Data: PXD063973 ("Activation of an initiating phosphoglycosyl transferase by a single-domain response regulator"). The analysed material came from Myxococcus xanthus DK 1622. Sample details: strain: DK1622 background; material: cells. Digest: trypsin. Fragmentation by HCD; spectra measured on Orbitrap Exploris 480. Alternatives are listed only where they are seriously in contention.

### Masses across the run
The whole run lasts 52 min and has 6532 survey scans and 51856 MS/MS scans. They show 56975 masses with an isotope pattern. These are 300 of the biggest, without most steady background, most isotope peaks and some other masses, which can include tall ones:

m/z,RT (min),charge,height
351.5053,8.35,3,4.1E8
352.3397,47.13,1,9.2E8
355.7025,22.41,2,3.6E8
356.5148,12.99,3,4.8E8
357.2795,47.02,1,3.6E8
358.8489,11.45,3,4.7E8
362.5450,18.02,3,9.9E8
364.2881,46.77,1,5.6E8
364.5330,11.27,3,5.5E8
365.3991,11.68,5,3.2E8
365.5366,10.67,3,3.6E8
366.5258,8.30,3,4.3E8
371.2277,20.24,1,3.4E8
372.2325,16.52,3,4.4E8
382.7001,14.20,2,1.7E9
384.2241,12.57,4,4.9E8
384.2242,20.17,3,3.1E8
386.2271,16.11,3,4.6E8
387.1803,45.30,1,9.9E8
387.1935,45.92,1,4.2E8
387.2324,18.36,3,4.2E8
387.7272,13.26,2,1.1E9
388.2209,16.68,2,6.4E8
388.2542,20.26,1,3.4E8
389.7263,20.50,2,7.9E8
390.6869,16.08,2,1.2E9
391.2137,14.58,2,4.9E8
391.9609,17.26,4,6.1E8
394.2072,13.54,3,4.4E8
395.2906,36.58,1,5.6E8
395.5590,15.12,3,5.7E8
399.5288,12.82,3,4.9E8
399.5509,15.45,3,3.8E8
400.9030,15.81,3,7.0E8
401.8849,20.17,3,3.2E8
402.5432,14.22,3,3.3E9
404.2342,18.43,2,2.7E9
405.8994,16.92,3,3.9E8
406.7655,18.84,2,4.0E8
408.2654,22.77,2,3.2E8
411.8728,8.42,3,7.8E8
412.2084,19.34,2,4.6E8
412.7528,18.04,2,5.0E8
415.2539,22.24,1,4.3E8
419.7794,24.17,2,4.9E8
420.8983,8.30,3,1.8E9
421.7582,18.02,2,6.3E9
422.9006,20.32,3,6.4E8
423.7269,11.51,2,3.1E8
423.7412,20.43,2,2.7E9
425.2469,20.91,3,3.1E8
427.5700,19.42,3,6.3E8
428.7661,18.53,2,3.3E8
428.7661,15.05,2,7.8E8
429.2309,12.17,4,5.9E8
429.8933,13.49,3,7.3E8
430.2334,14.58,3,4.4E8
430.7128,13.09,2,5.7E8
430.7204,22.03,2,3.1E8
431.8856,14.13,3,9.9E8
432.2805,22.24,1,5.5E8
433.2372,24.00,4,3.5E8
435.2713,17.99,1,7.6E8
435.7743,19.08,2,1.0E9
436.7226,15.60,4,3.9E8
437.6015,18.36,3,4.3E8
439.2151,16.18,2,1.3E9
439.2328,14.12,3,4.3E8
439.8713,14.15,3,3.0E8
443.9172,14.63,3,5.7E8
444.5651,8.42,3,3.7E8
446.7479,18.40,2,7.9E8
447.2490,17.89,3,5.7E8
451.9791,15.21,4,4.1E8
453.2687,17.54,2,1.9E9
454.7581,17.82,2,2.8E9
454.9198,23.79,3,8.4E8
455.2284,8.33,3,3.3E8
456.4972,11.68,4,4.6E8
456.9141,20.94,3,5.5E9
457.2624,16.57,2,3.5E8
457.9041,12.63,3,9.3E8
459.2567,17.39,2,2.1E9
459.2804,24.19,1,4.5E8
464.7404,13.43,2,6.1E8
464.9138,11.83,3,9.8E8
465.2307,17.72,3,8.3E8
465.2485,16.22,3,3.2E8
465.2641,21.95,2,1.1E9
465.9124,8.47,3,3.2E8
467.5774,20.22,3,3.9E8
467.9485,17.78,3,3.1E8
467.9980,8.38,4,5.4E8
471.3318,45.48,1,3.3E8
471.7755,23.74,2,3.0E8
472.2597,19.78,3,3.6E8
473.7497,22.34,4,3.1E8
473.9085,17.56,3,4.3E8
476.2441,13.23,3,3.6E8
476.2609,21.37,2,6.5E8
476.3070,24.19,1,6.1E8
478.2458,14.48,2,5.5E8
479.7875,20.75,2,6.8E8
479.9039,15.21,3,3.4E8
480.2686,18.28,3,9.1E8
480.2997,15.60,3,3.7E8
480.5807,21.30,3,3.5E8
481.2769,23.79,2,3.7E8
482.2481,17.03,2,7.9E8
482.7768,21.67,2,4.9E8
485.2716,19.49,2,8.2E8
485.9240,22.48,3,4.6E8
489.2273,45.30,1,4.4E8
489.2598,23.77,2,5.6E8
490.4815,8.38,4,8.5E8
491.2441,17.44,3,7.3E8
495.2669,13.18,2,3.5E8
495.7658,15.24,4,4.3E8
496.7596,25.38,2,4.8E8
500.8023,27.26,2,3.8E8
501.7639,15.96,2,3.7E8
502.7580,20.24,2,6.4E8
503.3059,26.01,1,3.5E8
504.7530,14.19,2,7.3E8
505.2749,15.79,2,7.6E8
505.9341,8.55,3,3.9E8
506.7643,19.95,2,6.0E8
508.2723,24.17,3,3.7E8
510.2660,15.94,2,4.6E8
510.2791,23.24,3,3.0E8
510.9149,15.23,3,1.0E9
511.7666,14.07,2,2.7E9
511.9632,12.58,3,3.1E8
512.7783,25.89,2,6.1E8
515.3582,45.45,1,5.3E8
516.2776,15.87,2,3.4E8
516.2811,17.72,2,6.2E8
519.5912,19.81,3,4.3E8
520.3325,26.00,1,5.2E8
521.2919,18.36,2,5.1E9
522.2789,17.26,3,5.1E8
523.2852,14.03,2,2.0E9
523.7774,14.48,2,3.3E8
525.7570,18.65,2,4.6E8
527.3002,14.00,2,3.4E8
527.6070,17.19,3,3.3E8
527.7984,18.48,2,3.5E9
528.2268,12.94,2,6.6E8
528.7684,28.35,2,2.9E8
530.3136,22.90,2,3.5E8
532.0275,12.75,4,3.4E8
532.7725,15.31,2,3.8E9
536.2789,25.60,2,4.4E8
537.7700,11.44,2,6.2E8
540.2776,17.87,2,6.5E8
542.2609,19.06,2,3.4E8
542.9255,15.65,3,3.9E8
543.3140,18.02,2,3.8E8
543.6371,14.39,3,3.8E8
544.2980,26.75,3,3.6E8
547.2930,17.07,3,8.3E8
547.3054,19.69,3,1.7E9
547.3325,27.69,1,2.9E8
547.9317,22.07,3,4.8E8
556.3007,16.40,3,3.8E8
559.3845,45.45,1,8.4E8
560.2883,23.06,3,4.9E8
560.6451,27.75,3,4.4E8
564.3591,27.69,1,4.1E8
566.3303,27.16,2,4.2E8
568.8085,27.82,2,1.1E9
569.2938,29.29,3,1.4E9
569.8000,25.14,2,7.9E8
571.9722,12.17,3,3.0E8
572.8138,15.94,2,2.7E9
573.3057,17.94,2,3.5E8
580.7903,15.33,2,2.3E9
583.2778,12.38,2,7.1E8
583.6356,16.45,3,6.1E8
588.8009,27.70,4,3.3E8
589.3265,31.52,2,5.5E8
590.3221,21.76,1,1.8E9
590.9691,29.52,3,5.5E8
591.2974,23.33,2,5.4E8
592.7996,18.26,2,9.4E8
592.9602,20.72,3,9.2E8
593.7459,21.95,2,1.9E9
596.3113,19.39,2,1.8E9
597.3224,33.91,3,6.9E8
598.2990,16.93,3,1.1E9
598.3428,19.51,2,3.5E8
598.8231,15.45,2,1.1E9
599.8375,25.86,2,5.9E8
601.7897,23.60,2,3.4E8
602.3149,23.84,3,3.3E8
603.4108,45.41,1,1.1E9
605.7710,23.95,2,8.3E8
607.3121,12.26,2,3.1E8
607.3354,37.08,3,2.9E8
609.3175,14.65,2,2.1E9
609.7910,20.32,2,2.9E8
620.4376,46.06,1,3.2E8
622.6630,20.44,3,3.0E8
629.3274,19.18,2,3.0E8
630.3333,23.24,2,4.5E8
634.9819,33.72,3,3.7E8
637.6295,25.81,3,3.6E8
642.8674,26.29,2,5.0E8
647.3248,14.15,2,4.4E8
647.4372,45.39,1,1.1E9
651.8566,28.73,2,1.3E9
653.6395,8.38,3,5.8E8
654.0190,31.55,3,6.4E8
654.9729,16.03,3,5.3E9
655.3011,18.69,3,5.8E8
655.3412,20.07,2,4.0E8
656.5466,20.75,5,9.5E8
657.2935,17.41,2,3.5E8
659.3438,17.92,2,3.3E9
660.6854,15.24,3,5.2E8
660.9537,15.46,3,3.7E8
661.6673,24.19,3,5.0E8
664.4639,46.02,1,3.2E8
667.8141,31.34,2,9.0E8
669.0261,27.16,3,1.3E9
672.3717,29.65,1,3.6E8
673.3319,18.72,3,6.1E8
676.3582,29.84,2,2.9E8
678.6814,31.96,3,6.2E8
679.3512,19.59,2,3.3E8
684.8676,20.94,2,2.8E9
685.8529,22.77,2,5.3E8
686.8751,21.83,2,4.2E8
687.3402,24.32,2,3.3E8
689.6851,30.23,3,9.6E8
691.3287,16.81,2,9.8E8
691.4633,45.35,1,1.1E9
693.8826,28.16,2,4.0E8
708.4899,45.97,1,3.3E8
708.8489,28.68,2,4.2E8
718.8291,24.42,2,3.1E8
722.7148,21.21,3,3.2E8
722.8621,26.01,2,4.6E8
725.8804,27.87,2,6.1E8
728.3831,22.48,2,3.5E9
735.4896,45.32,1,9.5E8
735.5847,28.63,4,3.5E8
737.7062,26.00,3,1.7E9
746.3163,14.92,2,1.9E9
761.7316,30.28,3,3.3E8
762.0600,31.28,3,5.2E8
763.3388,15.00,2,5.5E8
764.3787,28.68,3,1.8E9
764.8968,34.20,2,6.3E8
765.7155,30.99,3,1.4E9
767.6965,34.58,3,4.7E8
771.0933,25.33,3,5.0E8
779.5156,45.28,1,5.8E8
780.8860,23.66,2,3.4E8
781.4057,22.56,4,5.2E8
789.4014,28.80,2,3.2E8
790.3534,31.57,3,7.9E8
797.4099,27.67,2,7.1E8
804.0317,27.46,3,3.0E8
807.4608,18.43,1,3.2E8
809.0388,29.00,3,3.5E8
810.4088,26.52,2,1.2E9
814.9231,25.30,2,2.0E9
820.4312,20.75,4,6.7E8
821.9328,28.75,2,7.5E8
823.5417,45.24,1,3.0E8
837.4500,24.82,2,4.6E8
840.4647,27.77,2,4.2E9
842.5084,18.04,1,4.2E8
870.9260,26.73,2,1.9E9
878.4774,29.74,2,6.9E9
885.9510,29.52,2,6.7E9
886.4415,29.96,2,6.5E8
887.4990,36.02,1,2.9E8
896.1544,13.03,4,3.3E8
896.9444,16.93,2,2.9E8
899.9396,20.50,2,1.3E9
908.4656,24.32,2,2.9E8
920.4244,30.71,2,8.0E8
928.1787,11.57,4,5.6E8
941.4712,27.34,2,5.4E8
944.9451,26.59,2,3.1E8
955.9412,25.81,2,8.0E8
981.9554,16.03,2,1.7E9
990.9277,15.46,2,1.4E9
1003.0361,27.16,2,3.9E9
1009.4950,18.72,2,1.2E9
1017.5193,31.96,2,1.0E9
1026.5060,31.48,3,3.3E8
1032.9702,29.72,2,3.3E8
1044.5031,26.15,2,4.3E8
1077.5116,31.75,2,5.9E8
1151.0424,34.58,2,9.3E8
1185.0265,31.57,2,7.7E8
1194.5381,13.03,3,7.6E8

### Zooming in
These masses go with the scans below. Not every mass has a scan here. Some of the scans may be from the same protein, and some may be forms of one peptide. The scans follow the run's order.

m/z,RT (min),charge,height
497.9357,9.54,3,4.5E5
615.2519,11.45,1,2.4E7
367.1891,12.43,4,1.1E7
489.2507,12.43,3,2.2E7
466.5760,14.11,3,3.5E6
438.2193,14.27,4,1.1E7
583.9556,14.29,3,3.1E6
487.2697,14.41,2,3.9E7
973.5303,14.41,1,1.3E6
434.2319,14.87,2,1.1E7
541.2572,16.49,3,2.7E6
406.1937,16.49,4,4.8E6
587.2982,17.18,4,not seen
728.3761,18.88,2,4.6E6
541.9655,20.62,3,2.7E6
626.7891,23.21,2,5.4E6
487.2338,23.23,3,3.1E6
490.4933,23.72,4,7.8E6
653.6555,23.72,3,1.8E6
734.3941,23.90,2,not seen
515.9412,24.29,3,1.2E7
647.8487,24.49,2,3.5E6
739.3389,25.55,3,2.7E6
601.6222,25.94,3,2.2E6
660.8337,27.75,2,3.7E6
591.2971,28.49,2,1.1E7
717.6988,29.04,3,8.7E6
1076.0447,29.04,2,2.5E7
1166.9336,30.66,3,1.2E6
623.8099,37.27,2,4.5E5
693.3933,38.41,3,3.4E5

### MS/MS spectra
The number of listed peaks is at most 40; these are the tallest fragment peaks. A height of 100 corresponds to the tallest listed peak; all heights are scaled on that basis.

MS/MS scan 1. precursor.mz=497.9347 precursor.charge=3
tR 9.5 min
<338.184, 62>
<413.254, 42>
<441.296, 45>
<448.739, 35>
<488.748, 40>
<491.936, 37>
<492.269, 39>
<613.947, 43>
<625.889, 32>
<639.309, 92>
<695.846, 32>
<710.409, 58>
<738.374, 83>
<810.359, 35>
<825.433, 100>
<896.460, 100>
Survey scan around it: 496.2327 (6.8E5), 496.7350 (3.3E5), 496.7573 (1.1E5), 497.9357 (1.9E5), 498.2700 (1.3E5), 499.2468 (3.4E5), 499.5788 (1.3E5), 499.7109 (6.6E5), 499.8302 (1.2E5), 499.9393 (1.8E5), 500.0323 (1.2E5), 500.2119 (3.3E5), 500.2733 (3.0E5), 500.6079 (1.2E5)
Ions assigned: 338.184 is y2 +YR; 639.309 is y5 +TAE; 738.374 is y6 +V; 441.296 is b4; 491.936 is parent-H2O(3+); 492.269 is parent-NH3(3+)
ID: RVGKPSEVTAEYR - probable
Source protein: O-antigen export system ATP-binding protein RfbB (rfbB, Q50863)

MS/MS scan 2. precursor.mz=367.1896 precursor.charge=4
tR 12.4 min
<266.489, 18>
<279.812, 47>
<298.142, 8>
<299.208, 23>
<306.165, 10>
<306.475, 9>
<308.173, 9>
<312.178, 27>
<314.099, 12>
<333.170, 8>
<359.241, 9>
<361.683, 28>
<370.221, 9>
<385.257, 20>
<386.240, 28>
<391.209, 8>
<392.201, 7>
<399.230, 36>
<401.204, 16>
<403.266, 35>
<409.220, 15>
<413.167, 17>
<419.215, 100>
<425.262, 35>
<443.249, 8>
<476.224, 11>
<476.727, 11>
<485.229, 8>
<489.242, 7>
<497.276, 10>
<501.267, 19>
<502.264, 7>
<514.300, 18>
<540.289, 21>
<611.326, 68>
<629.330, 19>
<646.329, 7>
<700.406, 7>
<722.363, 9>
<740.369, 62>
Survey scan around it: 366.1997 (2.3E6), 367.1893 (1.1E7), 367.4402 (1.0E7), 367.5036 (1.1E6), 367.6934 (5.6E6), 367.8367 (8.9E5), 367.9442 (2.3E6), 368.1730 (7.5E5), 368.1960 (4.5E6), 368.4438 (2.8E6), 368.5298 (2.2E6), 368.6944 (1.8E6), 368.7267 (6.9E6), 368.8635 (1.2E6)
Ions assigned: 312.178 is y2 +HR; 425.262 is y3 +L; 540.289 is y4 +D; 611.326 is y5 +A; 306.165 is y5(2+); 740.369 is y6 +E; 419.215 is y7(2+) +P; 279.812 is y7(3+); 476.727 is y8(2+) +D; 299.208 is b3 +KGL; 386.240 is b4 +S; 514.300 is b5 +Q; 629.330 is b6 +D; 722.363 is y6-H2O; 361.683 is y6-H2O(2+); 497.276 is b5-NH3; 298.142 is internal-PEA; 413.167 is internal-DPEA
ID: KGLSQDPEADLHR - confident
Source protein: DNA-binding response regulator (MXAN_5592, Q1D0U2)

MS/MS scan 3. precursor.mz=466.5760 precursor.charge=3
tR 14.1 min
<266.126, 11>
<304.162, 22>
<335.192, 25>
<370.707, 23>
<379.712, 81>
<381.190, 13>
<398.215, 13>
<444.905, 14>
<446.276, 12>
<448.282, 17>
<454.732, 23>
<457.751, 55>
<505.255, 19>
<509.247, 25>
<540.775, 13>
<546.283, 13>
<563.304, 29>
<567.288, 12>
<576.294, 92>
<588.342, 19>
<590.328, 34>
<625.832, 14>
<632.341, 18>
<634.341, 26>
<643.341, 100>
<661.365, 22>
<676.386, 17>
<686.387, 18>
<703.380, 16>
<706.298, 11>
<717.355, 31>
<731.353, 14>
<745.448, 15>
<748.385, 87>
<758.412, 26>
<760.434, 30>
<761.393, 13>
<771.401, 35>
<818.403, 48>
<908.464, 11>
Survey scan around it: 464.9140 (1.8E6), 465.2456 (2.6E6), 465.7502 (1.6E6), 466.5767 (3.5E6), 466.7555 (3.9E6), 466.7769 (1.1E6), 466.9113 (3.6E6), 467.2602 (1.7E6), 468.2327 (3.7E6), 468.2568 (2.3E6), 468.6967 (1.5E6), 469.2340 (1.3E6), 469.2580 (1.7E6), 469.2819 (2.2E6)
Ions assigned: 304.162 is y2 +ER; 546.283 is y4 +LE; 643.341 is y5 +P; 771.401 is y6 +Q; 908.464 is y7 +H; 454.732 is y7(2+); 505.255 is y8(2+) +T; 540.775 is y9(2+) +A; 576.294 is y10(2+) +A; 625.832 is y11(2+) +V; 567.288 is y10-H2O(2+); 381.190 is internal-AATH
ID: FVAATHQPLEER - confident
Source protein: Sigma-54 dependent DNA-binding response regulator FrgC (frgC, Q1DD85)
Probable second peptide in the scan: ALNADLSTK, 2+, precursor 466.76. Ions: 335.192 is y3; 563.304 is y5; 634.341 is y6; 748.385 is y7

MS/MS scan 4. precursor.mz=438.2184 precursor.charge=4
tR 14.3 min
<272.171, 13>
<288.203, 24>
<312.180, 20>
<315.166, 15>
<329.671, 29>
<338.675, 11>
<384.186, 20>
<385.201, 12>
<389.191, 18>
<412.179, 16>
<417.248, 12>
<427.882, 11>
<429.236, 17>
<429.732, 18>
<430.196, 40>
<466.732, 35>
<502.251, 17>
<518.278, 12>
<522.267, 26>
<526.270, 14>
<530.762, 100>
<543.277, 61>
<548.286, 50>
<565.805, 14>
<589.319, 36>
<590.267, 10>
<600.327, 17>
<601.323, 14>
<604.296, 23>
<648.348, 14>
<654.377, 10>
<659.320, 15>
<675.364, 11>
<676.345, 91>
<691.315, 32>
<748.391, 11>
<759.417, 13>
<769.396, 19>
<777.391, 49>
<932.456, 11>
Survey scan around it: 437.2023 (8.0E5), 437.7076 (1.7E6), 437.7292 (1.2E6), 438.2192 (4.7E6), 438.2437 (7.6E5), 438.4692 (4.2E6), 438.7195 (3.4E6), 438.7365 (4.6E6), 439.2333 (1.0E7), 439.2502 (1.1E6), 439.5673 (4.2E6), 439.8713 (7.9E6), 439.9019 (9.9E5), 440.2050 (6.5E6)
Ions assigned: 526.270 is y4; 769.396 is y6 +DK; 385.201 is y6(2+); 932.456 is y7 +Y; 466.732 is y7(2+); 502.251 is y8(2+) +A; 530.762 is y9(2+) +G; 604.296 is y10(2+) +F; 315.166 is b3 +KAD; 430.196 is b4 +D; 543.277 is b5 +L; 412.179 is b4-H2O
ID: KADDLFGAYDKNQHK - confident
Source protein: DUF1521 domain-containing protein (MXAN_2458, Q1D9J5)

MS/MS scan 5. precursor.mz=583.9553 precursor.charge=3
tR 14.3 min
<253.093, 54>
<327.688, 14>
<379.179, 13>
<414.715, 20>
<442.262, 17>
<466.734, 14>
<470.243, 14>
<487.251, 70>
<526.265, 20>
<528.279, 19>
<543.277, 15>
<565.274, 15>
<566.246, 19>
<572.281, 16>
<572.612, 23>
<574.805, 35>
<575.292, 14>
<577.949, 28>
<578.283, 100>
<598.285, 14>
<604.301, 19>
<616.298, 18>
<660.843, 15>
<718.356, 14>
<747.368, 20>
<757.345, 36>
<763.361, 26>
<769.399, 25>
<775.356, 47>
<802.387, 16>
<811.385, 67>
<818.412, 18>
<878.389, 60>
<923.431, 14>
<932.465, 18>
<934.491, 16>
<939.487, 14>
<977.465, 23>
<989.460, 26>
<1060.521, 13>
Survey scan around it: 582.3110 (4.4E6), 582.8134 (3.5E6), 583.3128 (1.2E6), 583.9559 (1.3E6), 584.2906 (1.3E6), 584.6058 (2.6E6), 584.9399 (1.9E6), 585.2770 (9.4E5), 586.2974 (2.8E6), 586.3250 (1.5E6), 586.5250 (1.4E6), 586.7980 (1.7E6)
The same neutral mass as scan 4, in a different charge state and at about the same time. Shared peaks include scan 4's b5, y4, y6, y7, y7(2+) and y10(2+).
Ions assigned: 526.265 is y4; 327.688 is y5(2+) +K; 769.399 is y6 +D; 932.465 is y7 +Y; 466.734 is y7(2+); 1060.521 is y9 +GA; 604.301 is y10(2+) +F; 660.843 is y11(2+) +L; 718.356 is y12(2+) +D; 811.385 is y14(2+) +AD; 543.277 is b5; 747.368 is b7 +FG; 818.412 is b8 +A; 802.387 is b14(2+); 577.949 is parent-H2O(3+); 578.283 is parent-NH3(3+)
ID: KADDLFGAYDKNQHK - confident
Source protein: DUF1521 domain-containing protein (MXAN_2458, Q1D9J5)
Probable second peptide in the scan: KGTDTGGGTVDFEPENK, 3+, precursor 584.61. Ions: 487.251 is y4; 616.298 is y5; 763.361 is y6; 775.356 is b9; 878.389 is y7; 977.465 is y8; 989.460 is b11

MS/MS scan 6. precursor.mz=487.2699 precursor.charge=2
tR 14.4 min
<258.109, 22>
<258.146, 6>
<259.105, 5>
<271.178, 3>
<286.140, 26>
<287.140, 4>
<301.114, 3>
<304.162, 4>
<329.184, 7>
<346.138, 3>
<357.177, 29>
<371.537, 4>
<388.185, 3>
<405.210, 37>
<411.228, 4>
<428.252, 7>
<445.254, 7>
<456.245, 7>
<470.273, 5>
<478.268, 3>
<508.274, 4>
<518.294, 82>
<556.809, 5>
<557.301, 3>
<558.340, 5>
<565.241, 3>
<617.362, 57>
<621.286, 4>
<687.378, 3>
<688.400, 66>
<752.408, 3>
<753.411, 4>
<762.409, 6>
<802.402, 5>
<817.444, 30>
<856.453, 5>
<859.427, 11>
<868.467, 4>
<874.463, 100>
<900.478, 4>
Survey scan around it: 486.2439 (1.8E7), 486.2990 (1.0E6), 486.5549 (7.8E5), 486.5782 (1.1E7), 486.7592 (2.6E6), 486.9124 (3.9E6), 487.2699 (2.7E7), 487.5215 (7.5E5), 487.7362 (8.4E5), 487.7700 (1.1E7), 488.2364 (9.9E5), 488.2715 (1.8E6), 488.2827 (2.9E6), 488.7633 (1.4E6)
Ions assigned: 304.162 is y2 +ER; 405.210 is y3 +T; 518.294 is y4 +I; 617.362 is y5 +V; 688.400 is y6 +A; 817.444 is y7 +E; 874.463 is y8 +G; 286.140 is b3 +VGE; 357.177 is b4 +A; 456.245 is b5 +V; 388.185 is y3-NH3; 856.453 is y8-H2O; 258.146 is a3; 329.184 is a4; 428.252 is a5; 478.268 is parent-H2O(2+); 258.109 is internal-GEA
ID: VGEAVITER - confident
Source protein: DUF1521 domain-containing protein (MXAN_2458, Q1D9J5)
Probable second peptide in the scan: LGDELAQAR, 2+, precursor 486.76. Ions: 445.254 is y4; 558.340 is y5; 687.378 is y6; 802.402 is y7; 859.427 is y8

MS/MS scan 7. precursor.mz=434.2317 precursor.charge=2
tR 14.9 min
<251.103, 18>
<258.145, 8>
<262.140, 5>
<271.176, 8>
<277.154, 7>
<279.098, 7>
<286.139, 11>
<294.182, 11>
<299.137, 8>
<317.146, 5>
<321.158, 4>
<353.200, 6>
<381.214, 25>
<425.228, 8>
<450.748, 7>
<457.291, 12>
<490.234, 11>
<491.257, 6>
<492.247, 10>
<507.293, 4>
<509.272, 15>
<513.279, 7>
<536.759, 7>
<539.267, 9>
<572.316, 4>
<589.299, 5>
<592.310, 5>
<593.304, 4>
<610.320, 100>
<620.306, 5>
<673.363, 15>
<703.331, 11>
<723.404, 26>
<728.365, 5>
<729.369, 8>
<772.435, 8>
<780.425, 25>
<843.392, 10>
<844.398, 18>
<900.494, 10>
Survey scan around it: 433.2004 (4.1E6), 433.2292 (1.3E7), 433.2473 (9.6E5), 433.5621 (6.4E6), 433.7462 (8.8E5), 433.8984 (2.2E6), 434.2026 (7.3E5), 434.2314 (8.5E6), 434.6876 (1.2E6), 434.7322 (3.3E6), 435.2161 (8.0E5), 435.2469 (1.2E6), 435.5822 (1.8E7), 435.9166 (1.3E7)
Ions assigned: 294.182 is y2 +FK; 381.214 is y3 +S; 509.272 is y4 +Q; 610.320 is y5 +T; 723.404 is y6 +L; 780.425 is y7 +G; 258.145 is b3 +SGL; 277.154 is y2-NH3; 491.257 is y4-H2O; 492.247 is y4-NH3; 592.310 is y5-H2O; 353.200 is y6-H2O(2+); 425.228 is parent-H2O(2+); 299.137 is internal-TQS-H2O; 317.146 is internal-TQS
ID: SGLTQSFK - confident
Source protein: DUF1521 domain-containing protein (MXAN_2458, Q1D9J5)

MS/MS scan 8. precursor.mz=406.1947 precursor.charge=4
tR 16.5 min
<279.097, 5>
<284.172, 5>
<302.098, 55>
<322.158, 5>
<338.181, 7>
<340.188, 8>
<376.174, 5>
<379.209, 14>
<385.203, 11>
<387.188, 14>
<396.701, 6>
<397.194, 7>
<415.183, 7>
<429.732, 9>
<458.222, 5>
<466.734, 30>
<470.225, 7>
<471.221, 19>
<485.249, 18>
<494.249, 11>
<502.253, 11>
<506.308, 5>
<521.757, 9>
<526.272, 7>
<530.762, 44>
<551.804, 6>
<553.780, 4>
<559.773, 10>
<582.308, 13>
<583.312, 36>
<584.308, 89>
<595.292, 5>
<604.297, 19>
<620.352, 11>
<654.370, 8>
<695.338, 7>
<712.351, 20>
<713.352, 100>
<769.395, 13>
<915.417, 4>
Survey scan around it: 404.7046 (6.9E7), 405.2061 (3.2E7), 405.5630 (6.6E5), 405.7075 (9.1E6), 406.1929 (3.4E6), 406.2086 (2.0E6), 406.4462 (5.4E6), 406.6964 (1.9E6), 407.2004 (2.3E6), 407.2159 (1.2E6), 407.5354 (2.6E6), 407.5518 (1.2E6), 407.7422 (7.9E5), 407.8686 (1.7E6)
Against scan 5, the neutral mass is about 128.09 Da lighter. The peaks in common include scan 5's y4, y6, y7(2+) and y10(2+). Shifted by that mass: scan 5's b5 to 415.183 (b4 here).
Ions assigned: 284.172 is y2 +HK; 526.272 is y4 +NQ; 654.370 is y5 +K; 769.395 is y6 +D; 385.203 is y6(2+); 466.734 is y7(2+) +Y; 502.253 is y8(2+) +A; 530.762 is y9(2+) +G; 604.297 is y10(2+) +F; 302.098 is b3 +ADD; 415.183 is b4 +L; 458.222 is y7-NH3(2+); 521.757 is y9-H2O(2+); 595.292 is y10-H2O(2+); 387.188 is a4
ID: ADDLFGAYDKNQHK - confident
Source protein: DUF1521 domain-containing protein (MXAN_2458, Q1D9J5)

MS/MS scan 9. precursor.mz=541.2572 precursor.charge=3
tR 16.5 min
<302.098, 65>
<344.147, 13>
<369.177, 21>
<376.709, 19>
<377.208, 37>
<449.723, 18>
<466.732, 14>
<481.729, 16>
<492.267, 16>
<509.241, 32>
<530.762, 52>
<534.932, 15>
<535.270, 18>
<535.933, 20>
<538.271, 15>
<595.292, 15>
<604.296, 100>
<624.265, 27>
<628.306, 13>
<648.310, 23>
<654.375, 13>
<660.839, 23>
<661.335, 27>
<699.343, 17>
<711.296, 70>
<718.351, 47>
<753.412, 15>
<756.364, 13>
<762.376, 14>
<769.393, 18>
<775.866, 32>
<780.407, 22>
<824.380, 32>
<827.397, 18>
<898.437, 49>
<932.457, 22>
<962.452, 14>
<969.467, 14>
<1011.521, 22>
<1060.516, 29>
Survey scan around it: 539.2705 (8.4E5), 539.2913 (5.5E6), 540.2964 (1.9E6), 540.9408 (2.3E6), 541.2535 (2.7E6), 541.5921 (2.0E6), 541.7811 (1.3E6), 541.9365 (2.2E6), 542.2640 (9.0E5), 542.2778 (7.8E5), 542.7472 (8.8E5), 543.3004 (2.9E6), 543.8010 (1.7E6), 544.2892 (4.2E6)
The same neutral mass as scan 8, at another charge and at about the same time. The peaks in common include scan 8's b3, y5, y6, y7(2+), y9(2+) and y10(2+).
Ions assigned: 654.375 is y5; 769.393 is y6 +D; 932.457 is y7 +Y; 466.732 is y7(2+); 1060.516 is y9 +GA; 530.762 is y9(2+); 604.296 is y10(2+) +F; 660.839 is y11(2+) +L; 718.351 is y12(2+) +D; 775.866 is y13(2+) +D; 302.098 is b3 +ADD; 595.292 is y10-H2O(2+); 344.147 is internal-DDL; 661.335 is y11(2+) isotope
ID: ADDLFGAYDKNQHK - confident
Source protein: DUF1521 domain-containing protein (MXAN_2458, Q1D9J5)

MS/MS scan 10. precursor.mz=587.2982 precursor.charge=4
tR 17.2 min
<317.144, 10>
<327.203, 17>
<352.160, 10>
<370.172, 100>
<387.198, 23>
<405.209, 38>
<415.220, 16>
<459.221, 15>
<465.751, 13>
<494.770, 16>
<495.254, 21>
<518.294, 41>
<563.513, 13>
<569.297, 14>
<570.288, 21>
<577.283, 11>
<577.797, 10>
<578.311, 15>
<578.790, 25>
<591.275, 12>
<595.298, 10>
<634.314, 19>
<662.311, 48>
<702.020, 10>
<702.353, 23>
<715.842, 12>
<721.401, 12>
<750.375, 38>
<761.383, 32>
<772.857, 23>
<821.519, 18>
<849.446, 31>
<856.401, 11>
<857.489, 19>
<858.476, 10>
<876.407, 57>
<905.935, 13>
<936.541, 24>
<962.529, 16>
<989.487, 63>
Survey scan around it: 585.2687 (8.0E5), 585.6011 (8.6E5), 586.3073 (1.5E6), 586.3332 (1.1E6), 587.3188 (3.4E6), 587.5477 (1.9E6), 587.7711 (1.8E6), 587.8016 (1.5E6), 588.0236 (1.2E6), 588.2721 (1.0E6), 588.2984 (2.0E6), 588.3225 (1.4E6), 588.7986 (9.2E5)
Ions assigned: 405.209 is y3 +TER; 518.294 is y4 +I; 702.020 is y20(3+); 577.283 is b17(3+); 387.198 is y3-H2O; 856.401 is b17-H2O(2+); 702.353 is y20(3+) isotope
ID: EIVGHEN[Deamidated]GGDVHKVGEAVITER - possible
Source protein: DUF1521 domain-containing protein (MXAN_2458, Q1D9J5), if the peptide is right

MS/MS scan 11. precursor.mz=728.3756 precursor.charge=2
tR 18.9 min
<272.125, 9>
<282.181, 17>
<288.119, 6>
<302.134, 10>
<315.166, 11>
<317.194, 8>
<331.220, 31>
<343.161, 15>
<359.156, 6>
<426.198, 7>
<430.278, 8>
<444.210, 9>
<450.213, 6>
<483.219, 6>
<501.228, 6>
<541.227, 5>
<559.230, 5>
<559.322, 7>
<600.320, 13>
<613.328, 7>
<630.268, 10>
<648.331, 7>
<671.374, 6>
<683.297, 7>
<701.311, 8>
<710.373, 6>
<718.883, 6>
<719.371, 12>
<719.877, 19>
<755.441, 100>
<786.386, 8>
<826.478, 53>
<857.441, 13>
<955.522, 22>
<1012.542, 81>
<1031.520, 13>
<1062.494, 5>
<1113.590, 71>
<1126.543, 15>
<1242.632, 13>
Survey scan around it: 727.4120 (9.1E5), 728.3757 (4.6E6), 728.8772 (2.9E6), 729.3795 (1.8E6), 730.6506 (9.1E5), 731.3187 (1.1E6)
Ions assigned: 317.194 is y3 +AAR; 430.278 is y4 +L; 559.322 is y5 +E; 755.441 is y7 +PV; 826.478 is y8 +A; 955.522 is y9 +E; 1012.542 is y10 +G; 1113.590 is y11 +T; 1242.632 is y12 +E; 343.161 is b4; 444.210 is b5 +T; 501.228 is b6 +G; 630.268 is b7 +E; 701.311 is b8 +A; 648.331 is y13-H2O(2+); 426.198 is b5-H2O; 483.219 is b6-H2O; 683.297 is b8-H2O; 315.166 is a4; 719.371 is parent-H2O(2+); 272.125 is internal-AAE; 288.119 is internal-ETG; 302.134 is internal-AET; 359.156 is internal-AETG; 719.877 is parent-H2O(2+) isotope
ID: AAAETGEAPVELAAR - confident
Source protein: Cysteine--tRNA ligase (cysS, Q1D924)

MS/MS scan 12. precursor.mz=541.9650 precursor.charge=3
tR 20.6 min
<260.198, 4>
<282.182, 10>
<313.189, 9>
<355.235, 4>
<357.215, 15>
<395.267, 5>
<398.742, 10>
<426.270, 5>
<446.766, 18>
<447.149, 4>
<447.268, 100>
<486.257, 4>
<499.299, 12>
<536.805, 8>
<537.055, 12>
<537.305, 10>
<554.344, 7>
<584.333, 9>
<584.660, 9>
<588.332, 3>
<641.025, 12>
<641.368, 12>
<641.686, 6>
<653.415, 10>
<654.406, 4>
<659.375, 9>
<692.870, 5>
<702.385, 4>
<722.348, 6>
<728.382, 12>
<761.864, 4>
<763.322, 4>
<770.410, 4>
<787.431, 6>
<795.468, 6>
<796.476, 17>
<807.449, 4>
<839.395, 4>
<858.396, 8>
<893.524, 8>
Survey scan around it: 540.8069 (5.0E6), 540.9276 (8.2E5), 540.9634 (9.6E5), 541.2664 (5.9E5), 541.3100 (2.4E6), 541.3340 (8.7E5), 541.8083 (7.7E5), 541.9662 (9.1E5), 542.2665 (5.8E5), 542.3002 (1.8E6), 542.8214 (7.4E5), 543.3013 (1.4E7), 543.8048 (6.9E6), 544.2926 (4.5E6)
Ions assigned: 499.299 is y5; 858.396 is y8 +DDE; 554.344 is b5; 653.415 is b6 +V; 537.305 is b5-NH3
ID: RGQVLVIDDEPAVGR - probable
Source protein: histidine kinase (MXAN_0095, Q1DG45)
Probable second peptide in the scan: ALIQAGVDAVK, 2+, precursor 542.82. Ions: 426.270 is b4; 588.332 is y6; 659.375 is y7; 787.431 is y8

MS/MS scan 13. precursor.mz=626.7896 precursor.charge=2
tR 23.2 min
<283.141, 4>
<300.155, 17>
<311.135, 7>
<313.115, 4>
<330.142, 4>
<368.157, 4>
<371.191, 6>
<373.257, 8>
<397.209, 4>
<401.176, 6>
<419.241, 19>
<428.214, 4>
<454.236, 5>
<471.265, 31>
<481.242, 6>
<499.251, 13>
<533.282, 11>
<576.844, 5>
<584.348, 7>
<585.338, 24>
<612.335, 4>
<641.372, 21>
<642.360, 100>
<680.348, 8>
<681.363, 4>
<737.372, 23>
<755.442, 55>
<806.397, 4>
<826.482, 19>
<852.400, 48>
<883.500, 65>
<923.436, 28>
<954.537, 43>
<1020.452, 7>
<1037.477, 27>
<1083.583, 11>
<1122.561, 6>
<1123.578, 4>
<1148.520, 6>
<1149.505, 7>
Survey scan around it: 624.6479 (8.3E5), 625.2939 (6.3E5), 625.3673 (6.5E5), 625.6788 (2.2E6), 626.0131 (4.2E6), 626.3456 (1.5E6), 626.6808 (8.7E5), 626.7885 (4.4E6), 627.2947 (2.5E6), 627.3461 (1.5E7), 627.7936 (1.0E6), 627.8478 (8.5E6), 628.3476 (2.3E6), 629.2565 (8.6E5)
Ions assigned: 419.241 is y3 +PFR; 533.282 is y4 +N; 680.348 is y5 +F; 737.372 is y6 +G; 852.400 is y7 +N[Deamidated]; 923.436 is y8 +A; 1037.477 is y9 +N; 330.142 is b3 +NTN; 401.176 is b4 +A; 1020.452 is y9-NH3; 313.115 is b3-NH3
ID: NTNAN[Deamidated]GFNPFR - confident
Source protein: DUF1521 domain-containing protein (MXAN_2458, Q1D9J5)

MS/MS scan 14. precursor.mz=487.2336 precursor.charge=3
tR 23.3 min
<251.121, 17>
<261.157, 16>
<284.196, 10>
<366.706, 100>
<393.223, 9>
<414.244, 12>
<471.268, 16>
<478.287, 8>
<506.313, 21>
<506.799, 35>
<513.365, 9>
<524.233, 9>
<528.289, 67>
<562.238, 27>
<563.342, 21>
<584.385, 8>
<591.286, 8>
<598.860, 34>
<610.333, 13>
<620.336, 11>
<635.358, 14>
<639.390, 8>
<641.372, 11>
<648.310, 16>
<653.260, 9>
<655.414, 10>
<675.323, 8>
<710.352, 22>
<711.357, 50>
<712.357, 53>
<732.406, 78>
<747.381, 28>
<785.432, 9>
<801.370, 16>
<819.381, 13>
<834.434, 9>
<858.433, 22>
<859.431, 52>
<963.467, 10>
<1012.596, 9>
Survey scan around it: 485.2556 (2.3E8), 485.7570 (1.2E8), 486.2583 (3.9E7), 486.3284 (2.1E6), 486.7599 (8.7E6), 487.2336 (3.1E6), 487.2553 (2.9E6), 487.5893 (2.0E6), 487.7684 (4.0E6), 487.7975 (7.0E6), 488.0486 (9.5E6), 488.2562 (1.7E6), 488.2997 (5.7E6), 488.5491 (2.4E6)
Ions assigned: 620.336 is y5; 834.434 is y7 +DV; 963.467 is y8 +E; 591.286 is y10(2+) +AF; 251.121 is a2
ID: MFAFEDVTESKR - probable
Source protein: histidine kinase (MXAN_0095, Q1DG45)
Probable second peptide in the scan: HGGFYLGSIGGPAAR, 3+, precursor 487.25. Ions: 414.244 is y4; 471.268 is y5; 528.289 is y6; 562.238 is b5; 641.372 is y7; 675.323 is b6; 819.381 is b8

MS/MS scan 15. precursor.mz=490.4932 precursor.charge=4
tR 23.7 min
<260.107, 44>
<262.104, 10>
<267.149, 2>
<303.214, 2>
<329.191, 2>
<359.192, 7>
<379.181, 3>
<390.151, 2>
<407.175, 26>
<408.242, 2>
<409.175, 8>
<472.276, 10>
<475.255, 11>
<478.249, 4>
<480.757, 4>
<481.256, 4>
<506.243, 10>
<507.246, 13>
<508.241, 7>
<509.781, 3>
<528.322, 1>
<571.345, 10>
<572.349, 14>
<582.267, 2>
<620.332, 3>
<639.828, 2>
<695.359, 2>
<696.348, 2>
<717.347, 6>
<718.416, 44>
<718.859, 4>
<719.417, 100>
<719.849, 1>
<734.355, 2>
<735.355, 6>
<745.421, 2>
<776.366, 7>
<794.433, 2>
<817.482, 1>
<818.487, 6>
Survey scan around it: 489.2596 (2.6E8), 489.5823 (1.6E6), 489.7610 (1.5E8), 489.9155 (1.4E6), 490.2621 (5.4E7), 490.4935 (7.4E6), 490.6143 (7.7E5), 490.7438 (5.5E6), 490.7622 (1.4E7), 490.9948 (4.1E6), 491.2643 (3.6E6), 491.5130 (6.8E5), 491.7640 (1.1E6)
Ions assigned: 303.214 is y2 +KR; 509.781 is y8(2+); 639.828 is y10(2+) +EM; 718.859 is y12(2+) +GT; 776.366 is y13(2+) +D; 528.322 is y4-NH3
ID: LFFDGTEMTEKDLEKR - probable
Source protein: Transport energizing protein, ExbD/TolR family (MXAN_6484, Q1CYB7)
Probable second peptide in the scan: C[Carbamidomethyl]VFVIDPK, 2+, precursor 489.26. Ions: 260.107 is b2; 359.192 is y3; 407.175 is b3; 472.276 is y4; 506.243 is b4; 571.345 is y5; 718.416 is y6; 734.355 is b6; 817.482 is y7

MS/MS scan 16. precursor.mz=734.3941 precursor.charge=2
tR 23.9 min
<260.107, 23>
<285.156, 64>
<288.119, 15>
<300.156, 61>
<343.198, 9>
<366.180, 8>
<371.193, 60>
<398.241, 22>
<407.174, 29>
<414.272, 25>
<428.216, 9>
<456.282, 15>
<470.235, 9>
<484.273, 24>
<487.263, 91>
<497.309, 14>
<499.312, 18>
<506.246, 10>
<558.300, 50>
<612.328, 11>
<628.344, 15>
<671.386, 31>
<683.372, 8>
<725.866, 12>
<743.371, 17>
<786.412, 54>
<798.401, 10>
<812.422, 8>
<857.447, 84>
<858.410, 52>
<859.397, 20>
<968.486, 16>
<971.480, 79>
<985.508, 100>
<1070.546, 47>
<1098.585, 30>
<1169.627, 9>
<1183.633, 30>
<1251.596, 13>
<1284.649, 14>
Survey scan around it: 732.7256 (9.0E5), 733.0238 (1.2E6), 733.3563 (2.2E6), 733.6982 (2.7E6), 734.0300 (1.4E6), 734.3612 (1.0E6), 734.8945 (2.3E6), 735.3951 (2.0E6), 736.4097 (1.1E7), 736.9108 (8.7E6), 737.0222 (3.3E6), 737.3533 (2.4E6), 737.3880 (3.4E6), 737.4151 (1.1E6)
Ions assigned: 628.344 is y6; 743.371 is y7 +D; 971.480 is y9 +ID; 1070.546 is y10 +V; 1183.633 is y11 +L; 285.156 is b3 +GQV; 398.241 is b4 +L; 497.309 is b5 +V
ID: GQVLVIDDEPAVGR - probable
Source protein: histidine kinase (MXAN_0095, Q1DG45)

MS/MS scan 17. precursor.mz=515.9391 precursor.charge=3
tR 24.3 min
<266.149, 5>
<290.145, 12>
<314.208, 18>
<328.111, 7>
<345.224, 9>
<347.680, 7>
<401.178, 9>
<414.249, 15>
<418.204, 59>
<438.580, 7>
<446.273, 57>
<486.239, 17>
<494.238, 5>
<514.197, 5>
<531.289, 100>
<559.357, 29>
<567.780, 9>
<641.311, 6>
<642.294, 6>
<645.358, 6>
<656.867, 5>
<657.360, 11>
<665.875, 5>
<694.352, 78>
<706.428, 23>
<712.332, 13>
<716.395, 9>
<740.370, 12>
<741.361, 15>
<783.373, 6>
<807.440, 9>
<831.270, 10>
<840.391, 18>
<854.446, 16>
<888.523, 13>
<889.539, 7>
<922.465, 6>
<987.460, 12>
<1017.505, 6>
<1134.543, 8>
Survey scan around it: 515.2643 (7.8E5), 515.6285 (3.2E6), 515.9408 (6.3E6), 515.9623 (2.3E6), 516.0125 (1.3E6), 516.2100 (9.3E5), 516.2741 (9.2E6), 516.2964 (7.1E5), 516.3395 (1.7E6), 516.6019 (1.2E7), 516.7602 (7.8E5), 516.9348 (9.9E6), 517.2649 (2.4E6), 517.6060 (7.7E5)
Ions assigned: 345.224 is y3 +AVR; 446.273 is y4 +T; 559.357 is y5 +I; 706.428 is y6 +F; 486.239 is b4; 712.332 is b6 +PE; 840.391 is b7 +Q; 987.460 is b8 +F; 494.238 is b8(2+)
ID: KPMEPEQFITAVR - confident
Source protein: DNA-binding response regulator (MXAN_5592, Q1D0U2)

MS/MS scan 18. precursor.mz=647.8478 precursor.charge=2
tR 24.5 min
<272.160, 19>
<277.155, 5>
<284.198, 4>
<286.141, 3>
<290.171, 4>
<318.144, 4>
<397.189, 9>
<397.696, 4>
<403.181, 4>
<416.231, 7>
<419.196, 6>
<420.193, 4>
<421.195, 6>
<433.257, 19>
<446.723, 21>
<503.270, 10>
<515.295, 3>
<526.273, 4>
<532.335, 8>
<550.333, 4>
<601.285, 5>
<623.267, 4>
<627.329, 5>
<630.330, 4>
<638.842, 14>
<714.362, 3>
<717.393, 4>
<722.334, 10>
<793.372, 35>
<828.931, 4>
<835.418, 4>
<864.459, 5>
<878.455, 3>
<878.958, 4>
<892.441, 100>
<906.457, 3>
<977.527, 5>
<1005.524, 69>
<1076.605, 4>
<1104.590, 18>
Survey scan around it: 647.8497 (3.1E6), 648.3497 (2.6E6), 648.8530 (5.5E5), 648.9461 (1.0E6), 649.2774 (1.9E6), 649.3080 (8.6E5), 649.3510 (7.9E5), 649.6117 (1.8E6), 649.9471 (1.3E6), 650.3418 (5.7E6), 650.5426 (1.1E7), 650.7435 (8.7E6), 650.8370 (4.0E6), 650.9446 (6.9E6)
Ions assigned: 290.171 is y3 +VAT; 623.267 is b5; 722.334 is b6 +V; 793.372 is b7 +A; 397.189 is b7(2+); 892.441 is b8 +V; 446.723 is b8(2+); 1005.524 is b9 +I; 503.270 is b9(2+); 1104.590 is b10 +V; 272.160 is y3-H2O; 977.527 is a9; 638.842 is parent-H2O(2+); 284.198 is internal-AVI; 286.141 is internal-DVA
ID: KYDTDVAVIVAT - confident
Source protein: DNA-binding response regulator (MXAN_5592, Q1D0U2)

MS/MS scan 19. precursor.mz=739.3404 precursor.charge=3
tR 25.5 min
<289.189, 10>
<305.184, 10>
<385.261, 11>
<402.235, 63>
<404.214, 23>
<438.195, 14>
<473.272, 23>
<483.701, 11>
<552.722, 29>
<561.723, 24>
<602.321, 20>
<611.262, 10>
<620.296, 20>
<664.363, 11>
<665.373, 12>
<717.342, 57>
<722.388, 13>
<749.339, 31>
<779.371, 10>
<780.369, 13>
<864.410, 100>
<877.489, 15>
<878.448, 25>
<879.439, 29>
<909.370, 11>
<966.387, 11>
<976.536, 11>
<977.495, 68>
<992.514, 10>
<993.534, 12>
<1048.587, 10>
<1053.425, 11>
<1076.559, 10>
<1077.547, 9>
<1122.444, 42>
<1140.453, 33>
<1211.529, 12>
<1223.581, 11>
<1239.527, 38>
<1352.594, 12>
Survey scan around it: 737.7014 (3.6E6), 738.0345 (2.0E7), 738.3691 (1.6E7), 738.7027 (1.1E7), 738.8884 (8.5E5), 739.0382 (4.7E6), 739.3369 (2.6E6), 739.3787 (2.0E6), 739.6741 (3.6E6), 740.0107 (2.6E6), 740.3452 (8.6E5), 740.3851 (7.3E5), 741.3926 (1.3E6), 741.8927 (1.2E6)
Ions assigned: 305.184 is y3 +SAK; 402.235 is y4 +P; 473.272 is y5 +A; 602.321 is y6 +E; 717.342 is y7 +D; 864.410 is y8 +F; 977.495 is y9 +L; 1076.559 is y10 +V; 620.296 is b5; 749.339 is b6 +E; 909.370 is b7 +C[Carbamidomethyl]; 966.387 is b8 +G; 483.701 is b8(2+); 1053.425 is b9 +S; 1140.453 is b10 +S; 1239.527 is b11 +V; 1122.444 is b10-H2O; 561.723 is b10-H2O(2+); 611.262 is b11-H2O(2+); 1211.529 is a11
ID: RGFC[Carbamidomethyl]VEC[Carbamidomethyl]GSSVLFDEAPSAK - confident
Source protein: CENP-V/GFA domain-containing protein (MXAN_5524, Q1D106)

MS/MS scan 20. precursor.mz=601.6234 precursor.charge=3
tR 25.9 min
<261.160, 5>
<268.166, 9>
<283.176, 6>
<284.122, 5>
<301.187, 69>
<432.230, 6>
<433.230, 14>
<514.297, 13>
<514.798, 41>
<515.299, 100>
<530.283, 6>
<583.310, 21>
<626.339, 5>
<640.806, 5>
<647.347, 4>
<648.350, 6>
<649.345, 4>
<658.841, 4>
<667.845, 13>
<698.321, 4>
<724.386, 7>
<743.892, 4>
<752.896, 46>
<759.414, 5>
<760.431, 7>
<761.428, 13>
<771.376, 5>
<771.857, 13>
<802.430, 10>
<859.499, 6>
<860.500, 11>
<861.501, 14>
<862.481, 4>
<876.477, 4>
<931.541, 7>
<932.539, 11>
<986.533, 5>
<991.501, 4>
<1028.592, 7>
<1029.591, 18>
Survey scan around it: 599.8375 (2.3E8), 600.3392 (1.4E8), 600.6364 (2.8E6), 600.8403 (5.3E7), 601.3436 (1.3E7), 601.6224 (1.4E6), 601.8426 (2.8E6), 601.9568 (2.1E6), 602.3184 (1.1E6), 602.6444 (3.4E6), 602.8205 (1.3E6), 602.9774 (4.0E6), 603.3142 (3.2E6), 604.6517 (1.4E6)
Ions assigned: 640.806 is y11(2+); 698.321 is y12(2+) +D; 771.857 is y13(2+) +F; 261.160 is b2 +LF
ID: LFFDGTEMTEKDLEK - possible
Source protein: Transport energizing protein, ExbD/TolR family (MXAN_6484, Q1CYB7), if the peptide is right

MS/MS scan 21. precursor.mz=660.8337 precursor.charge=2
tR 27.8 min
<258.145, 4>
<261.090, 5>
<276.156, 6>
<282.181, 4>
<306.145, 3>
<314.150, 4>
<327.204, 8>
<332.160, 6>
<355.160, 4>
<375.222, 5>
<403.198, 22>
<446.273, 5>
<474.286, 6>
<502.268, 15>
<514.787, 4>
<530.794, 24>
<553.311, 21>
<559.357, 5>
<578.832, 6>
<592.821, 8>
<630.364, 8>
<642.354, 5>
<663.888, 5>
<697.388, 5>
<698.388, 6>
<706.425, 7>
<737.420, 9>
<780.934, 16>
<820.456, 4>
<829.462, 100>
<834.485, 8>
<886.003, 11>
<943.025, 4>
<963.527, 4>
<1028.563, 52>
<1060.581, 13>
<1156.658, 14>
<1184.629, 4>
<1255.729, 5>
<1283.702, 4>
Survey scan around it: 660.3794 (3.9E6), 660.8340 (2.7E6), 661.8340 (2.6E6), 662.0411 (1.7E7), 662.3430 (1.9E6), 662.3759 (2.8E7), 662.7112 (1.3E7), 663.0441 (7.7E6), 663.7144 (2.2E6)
Relative to scan 17, this peptide measures about 225.14 Da lighter. The peaks in common include that scan's y4, y5 and y6. Shifted by that mass: that scan's b4 to 261.090 (b2 here).
Ions assigned: 446.273 is y4; 559.357 is y5 +I; 706.425 is y6 +F; 834.485 is y7 +Q; 963.527 is y8 +E; 1060.581 is y9 +P; 530.794 is y9(2+); 261.090 is b2 +ME
ID: MEPEQFITAVR - confident
Source protein: DNA-binding response regulator (MXAN_5592, Q1D0U2)

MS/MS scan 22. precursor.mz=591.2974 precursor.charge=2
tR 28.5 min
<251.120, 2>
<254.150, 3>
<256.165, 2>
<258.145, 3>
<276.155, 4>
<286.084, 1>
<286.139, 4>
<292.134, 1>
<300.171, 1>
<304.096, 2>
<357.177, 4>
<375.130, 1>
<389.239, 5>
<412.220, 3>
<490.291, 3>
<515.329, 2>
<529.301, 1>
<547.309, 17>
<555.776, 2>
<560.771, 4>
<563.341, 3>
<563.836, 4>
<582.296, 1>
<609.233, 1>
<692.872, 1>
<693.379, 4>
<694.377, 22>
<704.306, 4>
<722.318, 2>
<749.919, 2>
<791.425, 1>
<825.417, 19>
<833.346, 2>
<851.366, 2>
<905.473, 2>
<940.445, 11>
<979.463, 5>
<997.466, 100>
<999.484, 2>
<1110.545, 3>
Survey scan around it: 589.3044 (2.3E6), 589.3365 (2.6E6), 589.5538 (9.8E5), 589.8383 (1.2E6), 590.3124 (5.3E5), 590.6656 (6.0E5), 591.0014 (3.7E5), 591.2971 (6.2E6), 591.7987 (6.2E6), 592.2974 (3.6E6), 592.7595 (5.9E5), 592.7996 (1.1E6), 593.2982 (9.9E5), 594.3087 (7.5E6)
Ions assigned: 276.155 is y2 +EK; 389.239 is y3 +L; 490.291 is y4 +T; 547.309 is y5 +G; 694.377 is y6 +F; 825.417 is y7 +M; 940.445 is y8 +D; 997.466 is y9 +G; 1110.545 is y10 +L; 555.776 is y10(2+); 357.177 is b4; 258.145 is y2-H2O; 529.301 is y5-H2O; 979.463 is y9-H2O; 582.296 is parent-H2O(2+); 286.139 is internal-LGD; 304.096 is internal-GDM
ID: ALGDMFGTLEK - confident
Source protein: DUF1521 domain-containing protein (MXAN_2458, Q1D9J5)

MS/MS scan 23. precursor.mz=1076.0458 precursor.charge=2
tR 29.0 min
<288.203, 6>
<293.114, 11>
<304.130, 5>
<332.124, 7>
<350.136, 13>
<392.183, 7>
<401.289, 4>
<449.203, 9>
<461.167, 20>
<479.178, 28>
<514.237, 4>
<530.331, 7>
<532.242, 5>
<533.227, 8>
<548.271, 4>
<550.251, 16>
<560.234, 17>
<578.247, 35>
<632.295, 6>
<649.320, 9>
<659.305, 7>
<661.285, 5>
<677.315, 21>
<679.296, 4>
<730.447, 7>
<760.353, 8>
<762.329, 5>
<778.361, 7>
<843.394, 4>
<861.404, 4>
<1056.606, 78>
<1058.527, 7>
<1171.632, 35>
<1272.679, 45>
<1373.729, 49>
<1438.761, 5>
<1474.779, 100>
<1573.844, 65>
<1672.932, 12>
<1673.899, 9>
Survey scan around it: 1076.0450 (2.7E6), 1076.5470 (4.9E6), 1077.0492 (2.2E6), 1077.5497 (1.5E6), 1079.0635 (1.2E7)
Ions assigned: 288.203 is y2 +LR; 401.289 is y3 +I; 530.331 is y4 +E; 730.447 is y6 +TV; 1056.606 is y9 +PTQ; 1171.632 is y10 +D; 1272.679 is y11 +T; 1373.729 is y12 +T; 1474.779 is y13 +T; 1573.844 is y14 +V; 350.136 is b3 +EGY; 479.178 is b4 +E; 578.247 is b5 +V; 677.315 is b6 +V; 778.361 is b7 +T; 332.124 is b3-H2O; 461.167 is b4-H2O; 560.234 is b5-H2O; 659.305 is b6-H2O; 760.353 is b7-H2O; 861.404 is b8-H2O; 550.251 is a5; 649.320 is a6; 293.114 is internal-YE; 392.183 is internal-YEV; 449.203 is internal-GYEV
ID: EGYEVVTTTDPTQTVEILR - confident
Source protein: DNA-binding response regulator (MXAN_5592, Q1D0U2)

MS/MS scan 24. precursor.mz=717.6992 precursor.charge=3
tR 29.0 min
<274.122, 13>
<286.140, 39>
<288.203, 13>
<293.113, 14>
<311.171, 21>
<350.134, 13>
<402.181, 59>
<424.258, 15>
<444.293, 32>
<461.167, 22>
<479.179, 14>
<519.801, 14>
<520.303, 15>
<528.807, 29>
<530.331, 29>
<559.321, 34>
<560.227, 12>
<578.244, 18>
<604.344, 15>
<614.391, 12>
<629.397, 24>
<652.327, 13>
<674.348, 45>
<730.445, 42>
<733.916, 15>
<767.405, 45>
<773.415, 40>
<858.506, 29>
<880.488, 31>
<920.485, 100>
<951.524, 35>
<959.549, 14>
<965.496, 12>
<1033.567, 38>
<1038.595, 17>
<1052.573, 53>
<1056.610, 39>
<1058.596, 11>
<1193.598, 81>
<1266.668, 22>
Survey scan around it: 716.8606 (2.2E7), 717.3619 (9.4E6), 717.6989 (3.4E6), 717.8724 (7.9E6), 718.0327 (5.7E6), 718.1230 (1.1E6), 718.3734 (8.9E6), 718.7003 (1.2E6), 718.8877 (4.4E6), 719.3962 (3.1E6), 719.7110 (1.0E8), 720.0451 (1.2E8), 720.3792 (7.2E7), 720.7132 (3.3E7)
Same neutral mass as scan 23, in a different charge state and at about the same time. Shared peaks include that scan's b3, b4, b5, y2, y4, y6 and y9.
Ions assigned: 288.203 is y2 +LR; 530.331 is y4 +EI; 629.397 is y5 +V; 730.445 is y6 +T; 858.506 is y7 +Q; 959.549 is y8 +T; 1056.610 is y9 +P; 528.807 is y9(2+); 350.134 is b3 +EGY; 479.179 is b4 +E; 578.244 is b5 +V; 1038.595 is y9-H2O; 519.801 is y9-H2O(2+); 461.167 is b4-H2O; 560.227 is b5-H2O; 520.303 is y9-H2O(2+) isotope
ID: EGYEVVTTTDPTQTVEILR - confident
Source protein: DNA-binding response regulator (MXAN_5592, Q1D0U2)

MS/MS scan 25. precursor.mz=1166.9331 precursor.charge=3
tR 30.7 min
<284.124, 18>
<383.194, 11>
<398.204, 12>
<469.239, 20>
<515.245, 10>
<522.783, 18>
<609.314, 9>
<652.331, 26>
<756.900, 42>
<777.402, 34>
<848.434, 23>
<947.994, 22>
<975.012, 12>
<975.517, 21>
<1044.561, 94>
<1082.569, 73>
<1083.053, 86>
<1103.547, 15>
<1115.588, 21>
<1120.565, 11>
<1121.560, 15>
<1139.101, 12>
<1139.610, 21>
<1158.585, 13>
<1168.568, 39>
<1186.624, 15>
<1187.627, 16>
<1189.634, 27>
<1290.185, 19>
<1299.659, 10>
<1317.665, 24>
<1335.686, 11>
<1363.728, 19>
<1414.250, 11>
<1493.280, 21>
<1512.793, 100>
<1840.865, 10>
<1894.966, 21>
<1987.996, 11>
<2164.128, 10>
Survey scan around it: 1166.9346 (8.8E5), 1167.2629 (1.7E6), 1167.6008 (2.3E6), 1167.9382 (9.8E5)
Ions assigned: 609.314 is y5; 777.402 is y7 +PA; 848.434 is y8 +A; 1044.561 is y10 +PV; 522.783 is y10(2+); 1115.588 is y11 +A; 1186.624 is y12 +A; 1512.793 is y15 +PTQ; 756.900 is y15(2+); 1894.966 is y19; 947.994 is y19(2+); 2164.128 is y22 +PTA; 1082.569 is y22(2+); 1139.101 is y23(2+) +L; 1189.634 is y24(2+) +T; 515.245 is b5; 1121.560 is b11; 1335.686 is b13 +TL; 975.012 is y20-NH3(2+); 1103.547 is b11-H2O; 1317.665 is b13-H2O; 284.124 is internal-APD; 383.194 is internal-PDAV; 398.204 is internal-PTQA; 469.239 is internal-PTQAA; 975.517 is y20-NH3(2+) isotope; 1139.610 is y23(2+) isotope; 1187.627 is y12 isotope
ID: SELGQGTTFTVTLPTAPDAVPTQAAPVAPAPHAER - probable
Source protein: histidine kinase (MXAN_0095, Q1DG45)

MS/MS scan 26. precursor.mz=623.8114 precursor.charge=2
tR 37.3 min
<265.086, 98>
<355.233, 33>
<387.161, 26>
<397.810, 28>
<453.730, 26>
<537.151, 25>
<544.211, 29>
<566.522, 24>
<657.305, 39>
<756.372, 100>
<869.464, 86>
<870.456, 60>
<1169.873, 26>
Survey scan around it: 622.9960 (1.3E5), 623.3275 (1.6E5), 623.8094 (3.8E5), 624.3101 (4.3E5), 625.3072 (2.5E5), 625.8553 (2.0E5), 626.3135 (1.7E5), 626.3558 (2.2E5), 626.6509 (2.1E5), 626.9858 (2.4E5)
Ions assigned: 265.086 is y2 +DM; 544.211 is b5; 657.305 is b6 +L; 756.372 is b7 +V; 869.464 is b8 +I
ID: GSDFHLVILDM - confident
Source protein: DNA-binding response regulator (MXAN_5592, Q1D0U2)

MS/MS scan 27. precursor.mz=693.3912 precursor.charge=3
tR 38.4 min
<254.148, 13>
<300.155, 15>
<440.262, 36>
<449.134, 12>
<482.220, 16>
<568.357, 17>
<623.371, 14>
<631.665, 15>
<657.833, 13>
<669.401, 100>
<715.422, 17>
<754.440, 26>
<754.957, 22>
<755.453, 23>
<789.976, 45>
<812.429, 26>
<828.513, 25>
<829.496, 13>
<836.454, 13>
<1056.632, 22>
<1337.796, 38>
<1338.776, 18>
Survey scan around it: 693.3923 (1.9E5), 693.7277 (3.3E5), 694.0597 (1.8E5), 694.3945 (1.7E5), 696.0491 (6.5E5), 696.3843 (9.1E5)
Ions assigned: 440.262 is y4; 568.357 is y5 +K; 715.422 is y6 +F; 828.513 is y7 +L; 1056.632 is y9 +EV; 1337.796 is y12 +PAI; 669.401 is y12(2+); 789.976 is y15(2+) +AGL; 300.155 is b3 +EGL; 482.220 is b5-H2O
ID: EGLEAAGLPAIEVLFKPPAR - probable
Source protein: 3-dehydroquinate dehydratase (MXAN_1400, Q1DCG6)

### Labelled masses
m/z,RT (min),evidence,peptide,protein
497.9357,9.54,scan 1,RVGKPSEVTAEYR,rfbB
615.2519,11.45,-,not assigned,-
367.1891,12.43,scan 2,KGLSQDPEADLHR,DNA-binding response regulator (Q1D0U2)
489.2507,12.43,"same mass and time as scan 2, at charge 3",KGLSQDPEADLHR,DNA-binding response regulator (Q1D0U2)
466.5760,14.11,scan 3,FVAATHQPLEER,frgC
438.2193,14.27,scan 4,KADDLFGAYDKNQHK,DUF1521 domain-containing protein (Q1D9J5)
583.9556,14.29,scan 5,KADDLFGAYDKNQHK,DUF1521 domain-containing protein (Q1D9J5)
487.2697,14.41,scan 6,VGEAVITER,DUF1521 domain-containing protein (Q1D9J5)
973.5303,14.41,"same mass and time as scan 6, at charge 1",VGEAVITER,DUF1521 domain-containing protein (Q1D9J5)
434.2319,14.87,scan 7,SGLTQSFK,DUF1521 domain-containing protein (Q1D9J5)
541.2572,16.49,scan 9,ADDLFGAYDKNQHK,DUF1521 domain-containing protein (Q1D9J5)
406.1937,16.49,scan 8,ADDLFGAYDKNQHK,DUF1521 domain-containing protein (Q1D9J5)
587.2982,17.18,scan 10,EIVGHEN[Deamidated]GGDVHKVGEAVITER (only a guess),"DUF1521 domain-containing protein (Q1D9J5), if the peptide is right"
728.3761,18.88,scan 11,AAAETGEAPVELAAR,cysS
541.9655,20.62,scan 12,RGQVLVIDDEPAVGR,histidine kinase (Q1DG45)
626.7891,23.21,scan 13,NTNAN[Deamidated]GFNPFR,DUF1521 domain-containing protein (Q1D9J5)
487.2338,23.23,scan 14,MFAFEDVTESKR,histidine kinase (Q1DG45)
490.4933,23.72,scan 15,LFFDGTEMTEKDLEKR,"Transport energizing protein, ExbD/TolR family (Q1CYB7)"
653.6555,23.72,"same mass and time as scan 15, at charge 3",LFFDGTEMTEKDLEKR,"Transport energizing protein, ExbD/TolR family (Q1CYB7)"
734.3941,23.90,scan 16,GQVLVIDDEPAVGR,histidine kinase (Q1DG45)
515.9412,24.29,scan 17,KPMEPEQFITAVR,DNA-binding response regulator (Q1D0U2)
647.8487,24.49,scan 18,KYDTDVAVIVAT,DNA-binding response regulator (Q1D0U2)
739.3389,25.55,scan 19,RGFC[Carbamidomethyl]VEC[Carbamidomethyl]GSSVLFDEAPSAK,CENP-V/GFA domain-containing protein (Q1D106)
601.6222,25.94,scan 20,LFFDGTEMTEKDLEK (uncertain),"Transport energizing protein, ExbD/TolR family (Q1CYB7), if the peptide is right"
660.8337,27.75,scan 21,MEPEQFITAVR,DNA-binding response regulator (Q1D0U2)
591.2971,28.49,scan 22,ALGDMFGTLEK,DUF1521 domain-containing protein (Q1D9J5)
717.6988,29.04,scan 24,EGYEVVTTTDPTQTVEILR,DNA-binding response regulator (Q1D0U2)
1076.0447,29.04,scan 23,EGYEVVTTTDPTQTVEILR,DNA-binding response regulator (Q1D0U2)
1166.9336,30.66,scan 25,SELGQGTTFTVTLPTAPDAVPTQAAPVAPAPHAER,histidine kinase (Q1DG45)
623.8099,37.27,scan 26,GSDFHLVILDM,DNA-binding response regulator (Q1D0U2)
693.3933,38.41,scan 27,EGLEAAGLPAIEVLFKPPAR,3-dehydroquinate dehydratase (Q1DCG6)

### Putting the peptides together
- Scans 2, 17, 18, 21, 23, 24 and 26: 6 peptides of DNA-binding response regulator (MXAN_5592, Q1D0U2). These scans cover residues 50-79, 95-106, 128-140 and 146-158 of its 222 residues.
- Scans 4, 5, 6, 7, 8, 9, 13 and 22: 6 peptides of DUF1521 domain-containing protein (MXAN_2458, Q1D9J5). These scans cover residues 255-263 and 328-372 of its 388 residues. Scan 10 may belong here too.
- Scans 12, 14, 16 and 25: 4 peptides of histidine kinase (MXAN_0095, Q1DG45). These scans cover residues 235-246 and 608-657 of its 768 residues.